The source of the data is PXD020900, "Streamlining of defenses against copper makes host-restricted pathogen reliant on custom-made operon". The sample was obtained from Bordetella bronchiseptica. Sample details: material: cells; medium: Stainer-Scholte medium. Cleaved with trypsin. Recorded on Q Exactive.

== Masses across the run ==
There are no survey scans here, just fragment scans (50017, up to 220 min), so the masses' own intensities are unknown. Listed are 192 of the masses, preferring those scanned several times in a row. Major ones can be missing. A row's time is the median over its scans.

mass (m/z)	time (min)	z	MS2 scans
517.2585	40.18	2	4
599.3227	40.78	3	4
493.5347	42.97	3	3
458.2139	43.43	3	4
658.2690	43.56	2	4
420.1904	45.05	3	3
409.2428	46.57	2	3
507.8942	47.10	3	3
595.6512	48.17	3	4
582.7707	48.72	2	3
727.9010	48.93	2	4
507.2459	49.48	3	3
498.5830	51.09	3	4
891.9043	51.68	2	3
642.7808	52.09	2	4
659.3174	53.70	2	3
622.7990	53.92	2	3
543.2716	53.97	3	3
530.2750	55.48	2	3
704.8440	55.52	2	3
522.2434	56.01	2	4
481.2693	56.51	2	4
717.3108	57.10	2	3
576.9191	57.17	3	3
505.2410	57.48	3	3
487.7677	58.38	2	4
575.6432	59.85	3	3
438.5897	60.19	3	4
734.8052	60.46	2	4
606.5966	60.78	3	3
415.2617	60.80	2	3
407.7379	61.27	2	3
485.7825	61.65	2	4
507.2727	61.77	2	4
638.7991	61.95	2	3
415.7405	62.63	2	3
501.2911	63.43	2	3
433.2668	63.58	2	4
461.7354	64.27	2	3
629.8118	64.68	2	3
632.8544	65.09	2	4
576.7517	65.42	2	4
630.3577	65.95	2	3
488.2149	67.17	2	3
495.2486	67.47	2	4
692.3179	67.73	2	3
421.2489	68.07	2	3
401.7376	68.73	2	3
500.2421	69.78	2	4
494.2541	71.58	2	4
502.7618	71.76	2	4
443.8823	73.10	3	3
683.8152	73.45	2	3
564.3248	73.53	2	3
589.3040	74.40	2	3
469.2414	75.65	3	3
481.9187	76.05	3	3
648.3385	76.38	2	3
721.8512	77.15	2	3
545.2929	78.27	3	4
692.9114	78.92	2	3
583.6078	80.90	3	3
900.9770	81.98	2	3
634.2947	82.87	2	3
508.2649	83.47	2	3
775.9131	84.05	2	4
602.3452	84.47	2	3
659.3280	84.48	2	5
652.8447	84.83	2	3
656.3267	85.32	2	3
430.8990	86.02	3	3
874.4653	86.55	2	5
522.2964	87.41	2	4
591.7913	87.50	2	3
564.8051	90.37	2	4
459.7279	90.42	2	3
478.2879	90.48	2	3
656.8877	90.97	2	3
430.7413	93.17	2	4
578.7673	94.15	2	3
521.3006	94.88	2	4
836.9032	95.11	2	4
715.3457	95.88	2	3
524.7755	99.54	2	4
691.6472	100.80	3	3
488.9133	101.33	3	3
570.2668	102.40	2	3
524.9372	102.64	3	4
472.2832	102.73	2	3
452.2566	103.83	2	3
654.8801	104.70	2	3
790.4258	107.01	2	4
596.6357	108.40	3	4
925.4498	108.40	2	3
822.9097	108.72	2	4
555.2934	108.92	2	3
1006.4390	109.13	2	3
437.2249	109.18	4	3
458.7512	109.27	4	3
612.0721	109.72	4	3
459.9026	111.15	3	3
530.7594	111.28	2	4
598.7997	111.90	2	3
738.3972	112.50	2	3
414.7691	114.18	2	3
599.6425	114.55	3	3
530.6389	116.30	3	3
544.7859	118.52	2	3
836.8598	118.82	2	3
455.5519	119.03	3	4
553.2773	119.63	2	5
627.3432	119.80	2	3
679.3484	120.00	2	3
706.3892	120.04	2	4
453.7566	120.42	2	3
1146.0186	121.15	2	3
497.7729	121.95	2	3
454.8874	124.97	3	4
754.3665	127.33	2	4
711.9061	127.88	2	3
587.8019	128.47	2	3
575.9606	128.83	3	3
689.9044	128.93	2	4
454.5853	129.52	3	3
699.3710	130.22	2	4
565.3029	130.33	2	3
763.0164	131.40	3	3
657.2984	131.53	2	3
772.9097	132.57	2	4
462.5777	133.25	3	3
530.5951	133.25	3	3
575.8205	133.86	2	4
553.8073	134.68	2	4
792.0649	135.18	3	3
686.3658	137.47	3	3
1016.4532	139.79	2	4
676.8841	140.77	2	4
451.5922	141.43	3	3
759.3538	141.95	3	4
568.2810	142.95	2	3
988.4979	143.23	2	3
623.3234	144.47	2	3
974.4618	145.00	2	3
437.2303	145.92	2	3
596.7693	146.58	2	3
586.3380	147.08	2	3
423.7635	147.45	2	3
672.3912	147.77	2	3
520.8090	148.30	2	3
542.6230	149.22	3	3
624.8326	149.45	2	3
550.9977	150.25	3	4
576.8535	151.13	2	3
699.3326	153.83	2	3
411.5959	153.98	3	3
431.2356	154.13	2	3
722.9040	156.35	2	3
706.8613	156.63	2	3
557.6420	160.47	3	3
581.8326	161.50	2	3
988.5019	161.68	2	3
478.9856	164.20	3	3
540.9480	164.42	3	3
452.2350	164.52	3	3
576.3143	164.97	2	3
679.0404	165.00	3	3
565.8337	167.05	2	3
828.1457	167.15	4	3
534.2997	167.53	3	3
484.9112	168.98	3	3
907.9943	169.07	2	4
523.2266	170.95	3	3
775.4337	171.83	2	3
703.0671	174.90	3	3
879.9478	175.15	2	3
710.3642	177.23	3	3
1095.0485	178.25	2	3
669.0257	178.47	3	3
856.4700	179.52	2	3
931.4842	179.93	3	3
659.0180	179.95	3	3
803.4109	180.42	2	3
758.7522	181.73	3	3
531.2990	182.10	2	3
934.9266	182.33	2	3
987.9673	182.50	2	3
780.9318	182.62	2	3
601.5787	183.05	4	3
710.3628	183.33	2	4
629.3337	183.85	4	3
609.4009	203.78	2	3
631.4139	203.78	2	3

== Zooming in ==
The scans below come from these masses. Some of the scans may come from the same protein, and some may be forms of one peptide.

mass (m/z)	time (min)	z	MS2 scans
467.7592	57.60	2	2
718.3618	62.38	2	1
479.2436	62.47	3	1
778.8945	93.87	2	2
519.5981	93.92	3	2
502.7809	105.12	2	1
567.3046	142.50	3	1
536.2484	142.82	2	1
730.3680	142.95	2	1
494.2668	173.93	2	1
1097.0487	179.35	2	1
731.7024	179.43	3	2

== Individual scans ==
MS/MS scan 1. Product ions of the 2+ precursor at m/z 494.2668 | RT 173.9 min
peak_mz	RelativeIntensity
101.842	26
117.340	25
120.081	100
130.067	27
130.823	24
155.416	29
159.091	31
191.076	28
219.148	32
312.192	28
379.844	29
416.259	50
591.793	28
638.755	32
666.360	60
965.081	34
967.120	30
Possible peptides:
#1 [Gln->pyro-Glu]-QLPSYGALR [0.90]
Source protein: Pyridoxal phosphate homeostasis protein (L490_2686, A0ABR4RE33)
Annotation: y(4) = 416.259, y(6) = 666.360

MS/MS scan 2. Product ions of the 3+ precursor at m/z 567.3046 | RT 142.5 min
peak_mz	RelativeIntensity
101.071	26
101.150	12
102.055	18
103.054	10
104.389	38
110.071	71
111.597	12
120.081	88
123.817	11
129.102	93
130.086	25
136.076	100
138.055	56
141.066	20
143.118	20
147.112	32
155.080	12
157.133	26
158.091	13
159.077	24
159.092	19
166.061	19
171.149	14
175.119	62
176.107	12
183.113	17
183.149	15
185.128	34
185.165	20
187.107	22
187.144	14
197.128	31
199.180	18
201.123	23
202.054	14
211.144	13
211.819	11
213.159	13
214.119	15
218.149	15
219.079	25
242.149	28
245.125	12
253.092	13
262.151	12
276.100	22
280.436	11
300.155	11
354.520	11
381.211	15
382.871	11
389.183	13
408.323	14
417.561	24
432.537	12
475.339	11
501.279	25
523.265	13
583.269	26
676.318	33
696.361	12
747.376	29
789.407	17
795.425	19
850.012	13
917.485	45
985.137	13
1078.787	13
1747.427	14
Possible peptides:
#1 QLAQHDIVVLSDYAK [0.98]
Source protein: D-beta-D-heptose 7-phosphate kinase (rfaE, Q7WGU8)
Annotation: a(1) = 101.071, H immonium = 110.071, y(1)-H2O = 129.102, y(1)-NH3 = 130.086, Y immonium = 136.076, y(1) = 147.112, y(2)-NH3 = 201.123, y(2) = 218.149, b(2) = 242.149, y(3) = 381.211, y(5) = 583.269, y(6) = 696.361, y(7) = 795.425
Probably mixed in: AM[Oxidation]GLAIDWSR/2 at m/z 568.28, with y(1) = 175.119, b(2) = 219.079, y(2) = 262.151, b(3) = 276.100, b(4) = 389.183, y(6) = 747.376, y(8) = 917.485

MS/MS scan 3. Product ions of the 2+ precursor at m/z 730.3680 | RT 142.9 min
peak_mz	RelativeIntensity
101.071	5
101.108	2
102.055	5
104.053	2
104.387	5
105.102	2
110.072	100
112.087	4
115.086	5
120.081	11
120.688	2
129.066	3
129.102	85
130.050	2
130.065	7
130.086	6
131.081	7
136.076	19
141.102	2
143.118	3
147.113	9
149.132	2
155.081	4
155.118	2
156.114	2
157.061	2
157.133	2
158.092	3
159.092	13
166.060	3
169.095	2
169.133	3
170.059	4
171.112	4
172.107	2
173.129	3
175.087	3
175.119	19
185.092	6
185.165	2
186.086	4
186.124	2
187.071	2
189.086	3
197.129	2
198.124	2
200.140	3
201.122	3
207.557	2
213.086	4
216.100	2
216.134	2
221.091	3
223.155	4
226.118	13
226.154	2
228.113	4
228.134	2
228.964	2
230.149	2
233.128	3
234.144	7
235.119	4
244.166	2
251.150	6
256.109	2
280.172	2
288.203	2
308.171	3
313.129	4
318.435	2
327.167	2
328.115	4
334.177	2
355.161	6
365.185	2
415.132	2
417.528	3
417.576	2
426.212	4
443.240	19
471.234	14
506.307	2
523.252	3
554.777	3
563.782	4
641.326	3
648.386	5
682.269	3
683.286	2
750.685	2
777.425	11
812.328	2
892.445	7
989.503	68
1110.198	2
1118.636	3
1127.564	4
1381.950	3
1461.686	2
Possible peptides:
#1 YGLHPDEAAAFIR [0.99]
Source protein: Pyridoxal phosphate homeostasis protein (L490_2686, A0ABR4RE33)
Annotation: E immonium = 102.055, H immonium = 110.072, R-NH3 immonium = 112.087, F immonium = 120.081, Y immonium = 136.076, int GL-CO = 143.118, y(1)-NH3 = 158.092, int GL = 171.112, y(1) = 175.119, int PD-CO = 185.092, int PD = 213.086, b(2) = 221.091, int LH-CO = 223.155, int HP = 235.119, int LH = 251.150, y(2) = 288.203, int GLH = 308.171, b(3) = 334.177, a(4) = 443.240, b(4) = 471.234, y(4) = 506.307, y(10)-H2O²⁺ = 554.777, y(10)²⁺ = 563.782, y(6) = 648.386, y(7) = 777.425, y(8) = 892.445, y(9) = 989.503

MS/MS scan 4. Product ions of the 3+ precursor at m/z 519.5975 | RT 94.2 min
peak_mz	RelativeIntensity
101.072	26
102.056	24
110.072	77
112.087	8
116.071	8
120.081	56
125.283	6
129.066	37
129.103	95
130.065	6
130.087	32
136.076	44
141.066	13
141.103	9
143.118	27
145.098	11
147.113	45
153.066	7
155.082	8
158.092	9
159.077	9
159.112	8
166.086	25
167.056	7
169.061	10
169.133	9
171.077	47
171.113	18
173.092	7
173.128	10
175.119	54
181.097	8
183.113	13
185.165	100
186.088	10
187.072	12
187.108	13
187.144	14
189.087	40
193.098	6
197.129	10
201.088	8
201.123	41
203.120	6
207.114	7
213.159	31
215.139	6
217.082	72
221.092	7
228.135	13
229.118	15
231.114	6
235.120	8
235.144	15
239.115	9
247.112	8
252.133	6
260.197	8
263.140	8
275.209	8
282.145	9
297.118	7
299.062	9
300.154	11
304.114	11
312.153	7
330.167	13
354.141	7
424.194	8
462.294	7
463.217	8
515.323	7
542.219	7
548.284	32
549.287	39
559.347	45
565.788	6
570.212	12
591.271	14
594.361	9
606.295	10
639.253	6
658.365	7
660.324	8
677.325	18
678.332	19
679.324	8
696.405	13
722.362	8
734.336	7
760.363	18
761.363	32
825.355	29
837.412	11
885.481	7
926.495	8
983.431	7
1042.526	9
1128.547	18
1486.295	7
Possible peptides:
#1 TDLVSDTEHPTTLK [0.99]
Source protein: D-beta-D-heptose 7-phosphate kinase (rfaE, Q7WGU8)
Annotation: E immonium = 102.056, H immonium = 110.072, y(1)-H2O = 129.103, y(1)-NH3 = 130.087, y(1) = 147.113, a(2) = 189.087, b(2) = 217.082, y(2) = 260.197, int PTT-H2O = 282.145, int PTT = 300.154, int SDT = 304.114, b(3)-H2O = 312.153, b(3) = 330.167, y(4) = 462.294, y(5) = 559.347, y(6) = 696.405, y(8) = 926.495, y(10) = 1128.547

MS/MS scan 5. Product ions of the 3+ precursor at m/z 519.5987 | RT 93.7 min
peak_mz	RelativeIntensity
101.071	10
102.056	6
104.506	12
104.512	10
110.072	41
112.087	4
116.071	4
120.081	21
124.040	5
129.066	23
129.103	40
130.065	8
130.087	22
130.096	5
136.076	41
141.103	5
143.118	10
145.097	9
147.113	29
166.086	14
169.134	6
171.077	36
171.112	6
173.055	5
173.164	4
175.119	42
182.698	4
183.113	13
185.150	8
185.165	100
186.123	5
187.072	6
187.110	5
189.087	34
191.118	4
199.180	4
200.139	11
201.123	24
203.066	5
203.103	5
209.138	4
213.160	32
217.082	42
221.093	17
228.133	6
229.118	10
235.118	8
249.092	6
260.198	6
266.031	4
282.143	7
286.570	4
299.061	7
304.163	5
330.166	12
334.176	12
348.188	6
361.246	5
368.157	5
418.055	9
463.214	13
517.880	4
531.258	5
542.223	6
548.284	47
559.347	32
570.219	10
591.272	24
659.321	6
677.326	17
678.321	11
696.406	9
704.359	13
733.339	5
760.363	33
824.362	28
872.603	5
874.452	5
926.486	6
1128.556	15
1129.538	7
Same precursor as scan 4. Recurring here: that scan's b(2), b(3), y(1), y(2), y(5), y(6), y(8) and y(10).
Possible peptides:
#1 TDLVSDTEHPTTLK [0.99]
Source protein: D-beta-D-heptose 7-phosphate kinase (rfaE, Q7WGU8)
Annotation: E immonium = 102.056, H immonium = 110.072, y(1)-H2O = 129.103, y(1)-NH3 = 130.087, y(1) = 147.113, a(2) = 189.087, b(2) = 217.082, y(2) = 260.198, b(3) = 330.166, y(3) = 361.246, int TEH = 368.157, y(5) = 559.347, y(6) = 696.406, y(8) = 926.486, y(10) = 1128.556

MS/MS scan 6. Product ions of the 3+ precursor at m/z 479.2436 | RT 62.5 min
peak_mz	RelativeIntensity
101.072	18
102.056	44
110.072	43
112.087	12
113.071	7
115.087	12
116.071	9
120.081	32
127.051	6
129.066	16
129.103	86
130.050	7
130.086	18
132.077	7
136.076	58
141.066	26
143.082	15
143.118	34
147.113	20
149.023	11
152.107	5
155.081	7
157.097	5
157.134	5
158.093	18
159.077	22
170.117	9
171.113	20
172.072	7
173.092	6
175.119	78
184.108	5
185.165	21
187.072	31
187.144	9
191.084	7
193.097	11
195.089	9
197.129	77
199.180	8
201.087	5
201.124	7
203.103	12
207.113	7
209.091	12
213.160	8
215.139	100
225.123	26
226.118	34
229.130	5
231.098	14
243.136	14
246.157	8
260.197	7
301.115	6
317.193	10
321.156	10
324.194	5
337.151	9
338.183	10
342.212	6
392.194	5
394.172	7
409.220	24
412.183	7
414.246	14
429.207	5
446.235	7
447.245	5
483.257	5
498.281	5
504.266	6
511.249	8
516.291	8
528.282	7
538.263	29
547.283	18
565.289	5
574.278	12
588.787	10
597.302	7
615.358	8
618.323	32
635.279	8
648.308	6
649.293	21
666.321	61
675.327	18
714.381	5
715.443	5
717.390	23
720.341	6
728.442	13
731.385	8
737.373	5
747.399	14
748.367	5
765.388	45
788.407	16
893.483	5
Possible peptides:
#1 ELGENKVQEAYR [0.99]
Source protein: Pyridoxal phosphate homeostasis protein (L490_2686, A0ABR4RE33)
Annotation: Q immonium = 101.072, a(1) = 102.056, R-NH3 immonium = 112.087, Y immonium = 136.076, y(1)-NH3 = 158.093, y(1) = 175.119, a(2) = 215.139, b(2)-H2O = 225.123, b(2) = 243.136, int GEN = 301.115, y(2)-NH3 = 321.156, y(2) = 338.183, int NKV = 342.212, y(3)-NH3 = 392.194, y(3) = 409.220, int GENK = 429.207, y(7)²⁺ = 447.245, y(8)²⁺ = 504.266, y(4) = 538.263, y(10)-NH3²⁺ = 588.787, y(10)²⁺ = 597.302, y(5)-H2O = 648.308, y(5)-NH3 = 649.293, y(5) = 666.321, y(6)-NH3 = 748.367, y(6) = 765.388, y(7) = 893.483

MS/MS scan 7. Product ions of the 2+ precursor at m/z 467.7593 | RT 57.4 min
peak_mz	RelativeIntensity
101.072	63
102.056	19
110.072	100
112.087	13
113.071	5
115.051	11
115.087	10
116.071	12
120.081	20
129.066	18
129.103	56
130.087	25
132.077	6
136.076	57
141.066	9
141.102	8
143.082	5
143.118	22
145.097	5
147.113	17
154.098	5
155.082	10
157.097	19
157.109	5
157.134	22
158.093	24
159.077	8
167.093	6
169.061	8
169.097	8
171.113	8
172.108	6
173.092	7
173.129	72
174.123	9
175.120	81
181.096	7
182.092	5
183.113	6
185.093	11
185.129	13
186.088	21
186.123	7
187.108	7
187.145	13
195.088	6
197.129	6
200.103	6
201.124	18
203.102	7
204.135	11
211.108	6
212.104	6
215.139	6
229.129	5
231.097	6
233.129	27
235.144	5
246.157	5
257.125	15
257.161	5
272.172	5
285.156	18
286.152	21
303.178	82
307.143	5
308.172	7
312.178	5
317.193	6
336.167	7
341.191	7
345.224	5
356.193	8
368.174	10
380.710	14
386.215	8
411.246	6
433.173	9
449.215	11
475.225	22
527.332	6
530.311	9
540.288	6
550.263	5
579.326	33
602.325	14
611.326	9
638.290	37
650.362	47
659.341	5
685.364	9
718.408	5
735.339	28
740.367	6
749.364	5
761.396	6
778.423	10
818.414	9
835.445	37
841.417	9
Possible peptides:
#1 VGQAIYGAR [0.99]
Source protein: Pyridoxal phosphate homeostasis protein (L490_2686, A0ABR4RE33)
Annotation: Q immonium = 101.072, R-NH3 immonium = 112.087, a(2) = 129.103, Y immonium = 136.076, b(2) = 157.097, y(1)-H2O = 157.109, y(1)-NH3 = 158.093, y(1) = 175.120, y(2)-NH3 = 229.129, y(2) = 246.157, int GQA = 257.125, a(3) = 257.161, b(3) = 285.156, y(3)-NH3 = 286.152, y(3) = 303.178, b(4) = 356.193, y(4)-NH3 = 449.215, y(5) = 579.326, y(6) = 650.362, y(7)-NH3 = 761.396, y(7) = 778.423, y(8)-NH3 = 818.414, y(8) = 835.445

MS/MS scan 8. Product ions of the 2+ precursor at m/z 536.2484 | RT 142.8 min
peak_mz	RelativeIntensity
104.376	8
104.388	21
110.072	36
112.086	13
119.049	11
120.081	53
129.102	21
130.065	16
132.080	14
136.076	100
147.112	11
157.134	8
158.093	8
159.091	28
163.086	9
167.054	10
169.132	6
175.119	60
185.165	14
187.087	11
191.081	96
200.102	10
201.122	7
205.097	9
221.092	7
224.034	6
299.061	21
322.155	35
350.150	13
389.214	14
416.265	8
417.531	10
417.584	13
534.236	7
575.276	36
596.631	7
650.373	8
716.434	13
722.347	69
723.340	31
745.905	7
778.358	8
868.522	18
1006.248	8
Possible peptides:
#1 YWFGEVDR [0.99]
Source protein: D-beta-D-heptose 7-phosphate kinase (rfaE, Q7WGU8)
Annotation: R-NH3 immonium = 112.086, F immonium = 120.081, Y immonium = 136.076, y(1)-NH3 = 158.093, W immonium = 159.091, y(1) = 175.119, int FG = 205.097, a(2) = 322.155, b(2) = 350.150, y(3) = 389.214, y(5) = 575.276, y(6) = 722.347

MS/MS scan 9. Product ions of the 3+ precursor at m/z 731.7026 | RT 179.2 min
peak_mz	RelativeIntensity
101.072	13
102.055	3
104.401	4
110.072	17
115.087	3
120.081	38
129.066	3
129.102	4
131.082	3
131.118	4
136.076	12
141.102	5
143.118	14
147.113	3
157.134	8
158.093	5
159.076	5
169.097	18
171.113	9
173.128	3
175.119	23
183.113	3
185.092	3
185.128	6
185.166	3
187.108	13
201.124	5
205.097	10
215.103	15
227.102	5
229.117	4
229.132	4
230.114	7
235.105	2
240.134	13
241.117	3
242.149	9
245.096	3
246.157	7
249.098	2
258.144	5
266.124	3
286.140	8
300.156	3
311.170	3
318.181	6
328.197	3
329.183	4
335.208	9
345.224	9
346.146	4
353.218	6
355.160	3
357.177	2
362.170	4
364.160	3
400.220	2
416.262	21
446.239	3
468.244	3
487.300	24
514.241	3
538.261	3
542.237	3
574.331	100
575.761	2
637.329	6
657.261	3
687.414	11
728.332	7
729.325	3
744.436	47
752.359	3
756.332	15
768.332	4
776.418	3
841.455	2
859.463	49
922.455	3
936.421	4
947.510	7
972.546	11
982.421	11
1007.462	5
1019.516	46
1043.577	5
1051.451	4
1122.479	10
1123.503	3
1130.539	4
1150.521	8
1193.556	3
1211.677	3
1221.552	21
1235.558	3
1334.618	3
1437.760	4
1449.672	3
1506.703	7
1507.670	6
Possible peptides:
#1 VDFEQHPEPAALDGISAAVAR [0.99]
Source protein: D-beta-D-heptose 7-phosphate kinase (rfaE, Q7WGU8)
Annotation: Q immonium = 101.072, E immonium = 102.055, H immonium = 110.072, F immonium = 120.081, int SA-CO = 131.082, int PA-CO = 141.102, int GI-CO = 143.118, int AL-CO = 157.134, y(1)-NH3 = 158.093, int SA = 159.076, int PA = 169.097, int GI = 171.113, int IS-CO = 173.128, y(1) = 175.119, int IS-H2O = 183.113, int AL = 185.128, a(2) = 187.108, int IS = 201.124, b(2) = 215.103, int PE = 227.102, int LD = 229.117, y(2)-NH3 = 229.132, int SAA = 230.114, int PAA = 240.134, int AAV = 242.149, y(2) = 246.157, int GIS = 258.144, int QH = 266.124, int LDG = 286.140, int ALD = 300.156, y(3)-NH3 = 328.197, int GISA = 329.183, y(7)-H2O²⁺ = 335.208, y(3) = 345.224, int PAAL = 353.218, int ALDG = 357.177, b(3) = 362.170, int HPE = 364.160, y(4) = 416.262, int PAALD = 468.244, y(5) = 487.300, int FEQH = 542.237, y(6) = 574.331, b(10)²⁺ = 575.761, y(7) = 687.414, a(6) = 728.332, y(8) = 744.436, b(6) = 756.332, y(9)-H2O = 841.455, y(9) = 859.463, y(10) = 972.546, b(8) = 982.421, y(11) = 1043.577, b(10) = 1150.521, a(11) = 1193.556, y(13) = 1211.677, b(11) = 1221.552, y(15) = 1437.760, b(13) = 1449.672, b(14) = 1506.703

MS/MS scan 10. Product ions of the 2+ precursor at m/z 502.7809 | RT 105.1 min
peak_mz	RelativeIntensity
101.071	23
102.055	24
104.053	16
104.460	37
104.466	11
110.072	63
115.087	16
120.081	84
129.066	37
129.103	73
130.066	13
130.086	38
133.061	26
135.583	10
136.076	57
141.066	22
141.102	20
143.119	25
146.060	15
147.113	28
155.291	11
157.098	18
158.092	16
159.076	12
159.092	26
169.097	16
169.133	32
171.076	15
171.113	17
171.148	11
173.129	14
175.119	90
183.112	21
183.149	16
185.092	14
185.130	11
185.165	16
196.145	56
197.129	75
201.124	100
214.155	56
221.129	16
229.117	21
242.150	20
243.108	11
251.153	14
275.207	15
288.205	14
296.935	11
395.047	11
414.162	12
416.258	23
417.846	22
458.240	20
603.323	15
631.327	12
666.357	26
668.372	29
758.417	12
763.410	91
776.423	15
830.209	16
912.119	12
Possible peptides:
#1 QLPSYGALR [0.99]
Source protein: Pyridoxal phosphate homeostasis protein (L490_2686, A0ABR4RE33)
Annotation: a(1) = 101.071, Y immonium = 136.076, y(1)-NH3 = 158.092, y(1) = 175.119, a(2) = 214.155, b(2) = 242.150, y(2) = 288.205, y(4) = 416.258, y(6) = 666.357, y(7) = 763.410

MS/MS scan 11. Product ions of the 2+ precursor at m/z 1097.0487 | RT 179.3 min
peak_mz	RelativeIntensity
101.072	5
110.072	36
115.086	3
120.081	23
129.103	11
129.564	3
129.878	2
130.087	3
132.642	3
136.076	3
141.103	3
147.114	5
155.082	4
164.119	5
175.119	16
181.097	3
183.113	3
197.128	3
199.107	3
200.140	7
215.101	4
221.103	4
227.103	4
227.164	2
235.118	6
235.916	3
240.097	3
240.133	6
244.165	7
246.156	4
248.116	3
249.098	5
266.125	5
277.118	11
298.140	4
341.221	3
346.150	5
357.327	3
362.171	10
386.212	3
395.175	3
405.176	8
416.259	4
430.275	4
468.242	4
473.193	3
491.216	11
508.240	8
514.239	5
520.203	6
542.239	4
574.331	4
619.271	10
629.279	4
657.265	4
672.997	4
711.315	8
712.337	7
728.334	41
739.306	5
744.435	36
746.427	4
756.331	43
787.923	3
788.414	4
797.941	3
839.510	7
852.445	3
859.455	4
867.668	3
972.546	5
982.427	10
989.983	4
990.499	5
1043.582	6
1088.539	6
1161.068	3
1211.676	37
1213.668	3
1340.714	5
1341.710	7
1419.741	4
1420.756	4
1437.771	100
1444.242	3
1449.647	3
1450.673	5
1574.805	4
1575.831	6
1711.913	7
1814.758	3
The same neutral mass as scan 9, in a different charge state and at about the same time. Shared peaks include that scan's y(4), y(6), y(8), y(9), y(10), y(11), y(13) and y(15).
Possible peptides:
#1 VDFEQHPEPAALDGISAAVAR [0.99]
Source protein: D-beta-D-heptose 7-phosphate kinase (rfaE, Q7WGU8)
Annotation: Q immonium = 101.072, H immonium = 110.072, F immonium = 120.081, y(1) = 175.119, int PE-CO = 199.107, b(2) = 215.101, int PE = 227.103, int HP = 235.118, int PAA = 240.133, y(2) = 246.156, int QH = 266.125, int FE = 277.118, int EPA = 298.140, b(3) = 362.171, int FEQ = 405.176, y(4) = 416.259, int PAALD = 468.242, b(4) = 491.216, int DFEQ = 520.203, int FEQH = 542.239, y(6) = 574.331, b(5) = 619.271, a(6) = 728.334, b(6)-NH3 = 739.306, y(8) = 744.435, b(6) = 756.331, y(16)²⁺ = 787.923, y(9) = 859.455, y(10) = 972.546, b(8) = 982.427, y(11) = 1043.582, parent-NH3²⁺ = 1088.539, y(13) = 1211.676, y(14) = 1340.714, y(14) 13C = 1341.710, y(15) = 1437.771

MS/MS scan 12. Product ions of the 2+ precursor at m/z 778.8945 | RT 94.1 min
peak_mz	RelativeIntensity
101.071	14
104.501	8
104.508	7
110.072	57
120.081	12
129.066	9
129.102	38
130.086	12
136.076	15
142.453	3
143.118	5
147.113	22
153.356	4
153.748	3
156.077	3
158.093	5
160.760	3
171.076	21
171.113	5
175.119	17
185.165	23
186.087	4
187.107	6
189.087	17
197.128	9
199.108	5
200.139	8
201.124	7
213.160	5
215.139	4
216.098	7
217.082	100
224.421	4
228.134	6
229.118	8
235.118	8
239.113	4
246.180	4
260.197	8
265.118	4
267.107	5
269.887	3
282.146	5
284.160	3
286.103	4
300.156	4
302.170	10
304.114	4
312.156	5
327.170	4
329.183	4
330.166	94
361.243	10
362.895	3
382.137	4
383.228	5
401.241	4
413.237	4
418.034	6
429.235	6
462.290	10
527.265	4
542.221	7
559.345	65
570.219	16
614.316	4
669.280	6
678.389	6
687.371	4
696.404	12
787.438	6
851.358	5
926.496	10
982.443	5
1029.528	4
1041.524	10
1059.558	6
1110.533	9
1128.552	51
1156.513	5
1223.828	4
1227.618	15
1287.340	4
The same neutral mass as scan 5, in a different charge state and at about the same time. The peaks in common include that scan's b(3), y(1), y(2), y(3), y(5), y(6), y(8) and y(10).
Possible peptides:
#1 TDLVSDTEHPTTLK [0.99]
Source protein: D-beta-D-heptose 7-phosphate kinase (rfaE, Q7WGU8)
Annotation: H immonium = 110.072, y(1)-H2O = 129.102, y(1)-NH3 = 130.086, y(1) = 147.113, int PT-CO = 171.113, int LV-CO = 185.165, int VS = 187.107, a(2) = 189.087, int TL-H2O = 197.128, int PT = 199.108, int DL-CO = 201.124, int LV = 213.160, int TL = 215.139, b(2) = 217.082, int DL = 229.118, int HP = 235.118, int EH-CO = 239.113, y(2) = 260.197, int EH = 267.107, int PTT-H2O = 282.146, int SDT-H2O = 286.103, int PTT = 300.156, a(3) = 302.170, int SDT = 304.114, b(3)-H2O = 312.156, b(3) = 330.166, y(3) = 361.243, a(4) = 401.241, int PTTL = 413.237, b(4) = 429.235, y(4) = 462.290, y(5) = 559.345, y(11)²⁺ = 614.316, y(6)-H2O = 678.389, y(6) = 696.404, y(8) = 926.496, y(9) = 1041.524, y(10)-H2O = 1110.533, y(10) = 1128.552, y(11) = 1227.618

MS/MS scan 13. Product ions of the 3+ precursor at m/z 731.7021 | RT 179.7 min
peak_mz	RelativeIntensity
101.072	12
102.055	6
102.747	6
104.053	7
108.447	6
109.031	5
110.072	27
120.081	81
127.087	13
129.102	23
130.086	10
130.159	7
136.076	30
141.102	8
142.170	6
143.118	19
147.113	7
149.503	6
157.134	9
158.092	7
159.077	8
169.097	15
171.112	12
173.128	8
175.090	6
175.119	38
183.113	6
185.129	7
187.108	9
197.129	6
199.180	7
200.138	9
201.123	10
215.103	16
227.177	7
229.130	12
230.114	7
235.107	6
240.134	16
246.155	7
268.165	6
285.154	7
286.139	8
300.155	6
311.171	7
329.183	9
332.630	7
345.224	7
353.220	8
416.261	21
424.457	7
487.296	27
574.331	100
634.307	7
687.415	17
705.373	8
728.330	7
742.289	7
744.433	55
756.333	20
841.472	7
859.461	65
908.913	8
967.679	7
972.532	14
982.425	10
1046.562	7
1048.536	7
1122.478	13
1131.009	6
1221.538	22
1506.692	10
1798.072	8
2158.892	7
Same precursor as scan 9. The peaks in common include scan 9's y(3), y(4), y(5), y(6), y(7), y(8), y(9) and y(10).
Possible peptides:
#1 VDFEQHPEPAALDGISAAVAR [0.99]
Source protein: D-beta-D-heptose 7-phosphate kinase (rfaE, Q7WGU8)
Annotation: Q immonium = 101.072, E immonium = 102.055, H immonium = 110.072, F immonium = 120.081, int PA-CO = 141.102, int GI-CO = 143.118, int AL-CO = 157.134, y(1)-NH3 = 158.092, int SA = 159.077, int PA = 169.097, int GI = 171.112, int IS-CO = 173.128, y(1) = 175.119, int IS-H2O = 183.113, int AL = 185.129, a(2) = 187.108, int IS = 201.123, b(2) = 215.103, y(2)-NH3 = 229.130, int SAA = 230.114, int PAA = 240.134, y(2) = 246.155, int LDG = 286.139, int ALD = 300.155, int GISA = 329.183, y(3) = 345.224, int PAAL = 353.220, y(4) = 416.261, y(5) = 487.296, y(6) = 574.331, y(7) = 687.415, a(6) = 728.330, y(8) = 744.433, b(6) = 756.333, y(9) = 859.461, y(10) = 972.532, b(8) = 982.425, b(11) = 1221.538, b(14) = 1506.692

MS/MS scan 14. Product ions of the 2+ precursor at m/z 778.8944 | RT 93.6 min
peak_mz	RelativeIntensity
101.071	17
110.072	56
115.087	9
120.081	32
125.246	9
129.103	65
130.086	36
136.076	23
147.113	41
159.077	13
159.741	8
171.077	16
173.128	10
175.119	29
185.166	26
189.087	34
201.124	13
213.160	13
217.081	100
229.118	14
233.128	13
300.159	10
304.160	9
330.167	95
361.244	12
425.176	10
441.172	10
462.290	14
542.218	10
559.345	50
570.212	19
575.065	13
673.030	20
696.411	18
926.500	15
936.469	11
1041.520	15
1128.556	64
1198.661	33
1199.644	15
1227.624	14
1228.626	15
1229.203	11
The same neutral mass as scan 5, in a different charge state and at about the same time. Shared peaks include scan 5's b(2), b(3), y(1), y(3), y(5), y(6), y(8) and y(10).
Possible peptides:
#1 TDLVSDTEHPTTLK [0.99]
Source protein: D-beta-D-heptose 7-phosphate kinase (rfaE, Q7WGU8)
Annotation: H immonium = 110.072, y(1)-H2O = 129.103, y(1)-NH3 = 130.086, y(1) = 147.113, int LV-CO = 185.166, a(2) = 189.087, int DL-CO = 201.124, int LV = 213.160, b(2) = 217.081, int DL = 229.118, b(3) = 330.167, y(3) = 361.244, y(4) = 462.290, y(5) = 559.345, y(6) = 696.411, y(8) = 926.500, y(9) = 1041.520, y(10) = 1128.556, y(11) = 1227.624, y(11) 13C = 1228.626

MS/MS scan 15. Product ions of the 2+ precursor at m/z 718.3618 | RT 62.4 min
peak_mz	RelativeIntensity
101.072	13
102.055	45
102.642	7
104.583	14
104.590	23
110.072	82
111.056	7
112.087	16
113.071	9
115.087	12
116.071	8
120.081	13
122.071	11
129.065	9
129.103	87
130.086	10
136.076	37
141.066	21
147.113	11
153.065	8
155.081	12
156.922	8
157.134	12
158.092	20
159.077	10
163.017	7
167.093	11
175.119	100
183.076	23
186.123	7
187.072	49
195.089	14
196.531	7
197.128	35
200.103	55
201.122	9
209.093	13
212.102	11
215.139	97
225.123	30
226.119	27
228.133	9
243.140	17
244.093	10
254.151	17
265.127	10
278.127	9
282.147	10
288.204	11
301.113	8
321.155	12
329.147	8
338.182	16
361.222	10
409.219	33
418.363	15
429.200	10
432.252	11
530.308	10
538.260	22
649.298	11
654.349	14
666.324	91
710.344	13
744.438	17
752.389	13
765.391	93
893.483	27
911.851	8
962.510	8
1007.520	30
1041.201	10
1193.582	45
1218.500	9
Same neutral mass as scan 6, in a different charge state and at about the same time. The peaks in common include scan 6's y(1), y(2), y(3), y(4), y(5), y(6) and y(7).
Possible peptides:
#1 ELGENKVQEAYR [0.99]
Source protein: Pyridoxal phosphate homeostasis protein (L490_2686, A0ABR4RE33)
Annotation: Q immonium = 101.072, a(1) = 102.055, R-NH3 immonium = 112.087, Y immonium = 136.076, y(1)-NH3 = 158.092, int GE-CO = 159.077, y(1) = 175.119, int GE = 187.072, a(2) = 215.139, b(2)-H2O = 225.123, int VQ = 228.133, int EN = 244.093, b(3)-H2O = 282.147, int GEN = 301.113, y(2)-NH3 = 321.155, int QEA = 329.147, y(2) = 338.182, y(3) = 409.219, b(4) = 429.200, y(4) = 538.260, y(5)-NH3 = 649.298, y(5) = 666.324, b(7)-H2O = 752.389, y(6) = 765.391, y(7) = 893.483, y(8) = 1007.520, y(10) = 1193.582

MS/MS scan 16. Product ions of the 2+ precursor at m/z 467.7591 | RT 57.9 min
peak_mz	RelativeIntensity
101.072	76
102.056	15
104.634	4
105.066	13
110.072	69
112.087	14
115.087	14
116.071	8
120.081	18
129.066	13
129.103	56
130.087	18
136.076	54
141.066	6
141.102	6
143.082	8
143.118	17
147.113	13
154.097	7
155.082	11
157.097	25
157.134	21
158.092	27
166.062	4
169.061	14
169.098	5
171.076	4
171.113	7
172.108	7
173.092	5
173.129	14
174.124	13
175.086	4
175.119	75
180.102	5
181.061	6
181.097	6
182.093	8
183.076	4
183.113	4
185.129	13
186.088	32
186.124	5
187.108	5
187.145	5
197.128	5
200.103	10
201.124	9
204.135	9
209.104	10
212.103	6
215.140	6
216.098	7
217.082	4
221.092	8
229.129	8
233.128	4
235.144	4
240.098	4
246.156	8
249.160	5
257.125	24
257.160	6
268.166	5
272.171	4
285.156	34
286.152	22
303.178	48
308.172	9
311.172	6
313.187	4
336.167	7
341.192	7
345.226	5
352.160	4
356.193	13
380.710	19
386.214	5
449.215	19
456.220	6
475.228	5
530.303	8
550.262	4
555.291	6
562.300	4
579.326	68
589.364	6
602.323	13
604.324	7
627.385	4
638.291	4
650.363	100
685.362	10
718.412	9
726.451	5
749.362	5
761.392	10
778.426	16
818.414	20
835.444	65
Same precursor as scan 7. Shared peaks include scan 7's b(4), y(1), y(2), y(3), y(5), y(6), y(7) and y(8).
Possible peptides:
#1 VGQAIYGAR [0.99]
Source protein: Pyridoxal phosphate homeostasis protein (L490_2686, A0ABR4RE33)
Annotation: Q immonium = 101.072, R-NH3 immonium = 112.087, int GA = 129.066, a(2) = 129.103, Y immonium = 136.076, b(2) = 157.097, int AI-CO = 157.134, y(1)-NH3 = 158.092, int QA-CO = 172.108, y(1) = 175.119, int AI = 185.129, int GQ = 186.088, int QA = 200.103, int YG = 221.092, y(2)-NH3 = 229.129, y(2) = 246.156, int GQA = 257.125, a(3) = 257.160, b(3) = 285.156, y(3)-NH3 = 286.152, y(3) = 303.178, int QAI = 313.187, b(4) = 356.193, y(4)-NH3 = 449.215, y(5)-NH3 = 562.300, y(5) = 579.326, y(6) = 650.363, y(7)-NH3 = 761.392, y(7) = 778.426, y(8)-NH3 = 818.414, y(8) = 835.444

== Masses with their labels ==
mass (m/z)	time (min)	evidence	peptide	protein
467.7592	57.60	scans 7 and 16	VGQAIYGAR	Pyridoxal phosphate homeostasis protein (A0ABR4RE33)
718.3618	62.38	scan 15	ELGENKVQEAYR	Pyridoxal phosphate homeostasis protein (A0ABR4RE33)
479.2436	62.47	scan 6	ELGENKVQEAYR	Pyridoxal phosphate homeostasis protein (A0ABR4RE33)
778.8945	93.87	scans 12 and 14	TDLVSDTEHPTTLK	rfaE
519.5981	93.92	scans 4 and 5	TDLVSDTEHPTTLK	rfaE
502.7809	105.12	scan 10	QLPSYGALR	Pyridoxal phosphate homeostasis protein (A0ABR4RE33)
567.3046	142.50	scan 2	QLAQHDIVVLSDYAK	rfaE
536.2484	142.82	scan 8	YWFGEVDR	rfaE
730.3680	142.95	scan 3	YGLHPDEAAAFIR	Pyridoxal phosphate homeostasis protein (A0ABR4RE33)
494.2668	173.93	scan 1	[Gln->pyro-Glu]-QLPSYGALR	Pyridoxal phosphate homeostasis protein (A0ABR4RE33)
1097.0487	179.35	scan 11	VDFEQHPEPAALDGISAAVAR	rfaE
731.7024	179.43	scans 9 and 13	VDFEQHPEPAALDGISAAVAR	rfaE

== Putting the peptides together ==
- Scans 1, 3, 6, 7, 10, 15 and 16: 4 peptides of Pyridoxal phosphate homeostasis protein (L490_2686, A0ABR4RE33). These scans cover residues 74-85, 157-178 and 243-251 of its 271 residues.
- Scans 2, 4, 5, 8, 9, 11, 12, 13 and 14: 4 peptides of D-beta-D-heptose 7-phosphate kinase (rfaE, Q7WGU8). These scans cover residues 25-32, 94-107 and 120-155 of its 313 residues.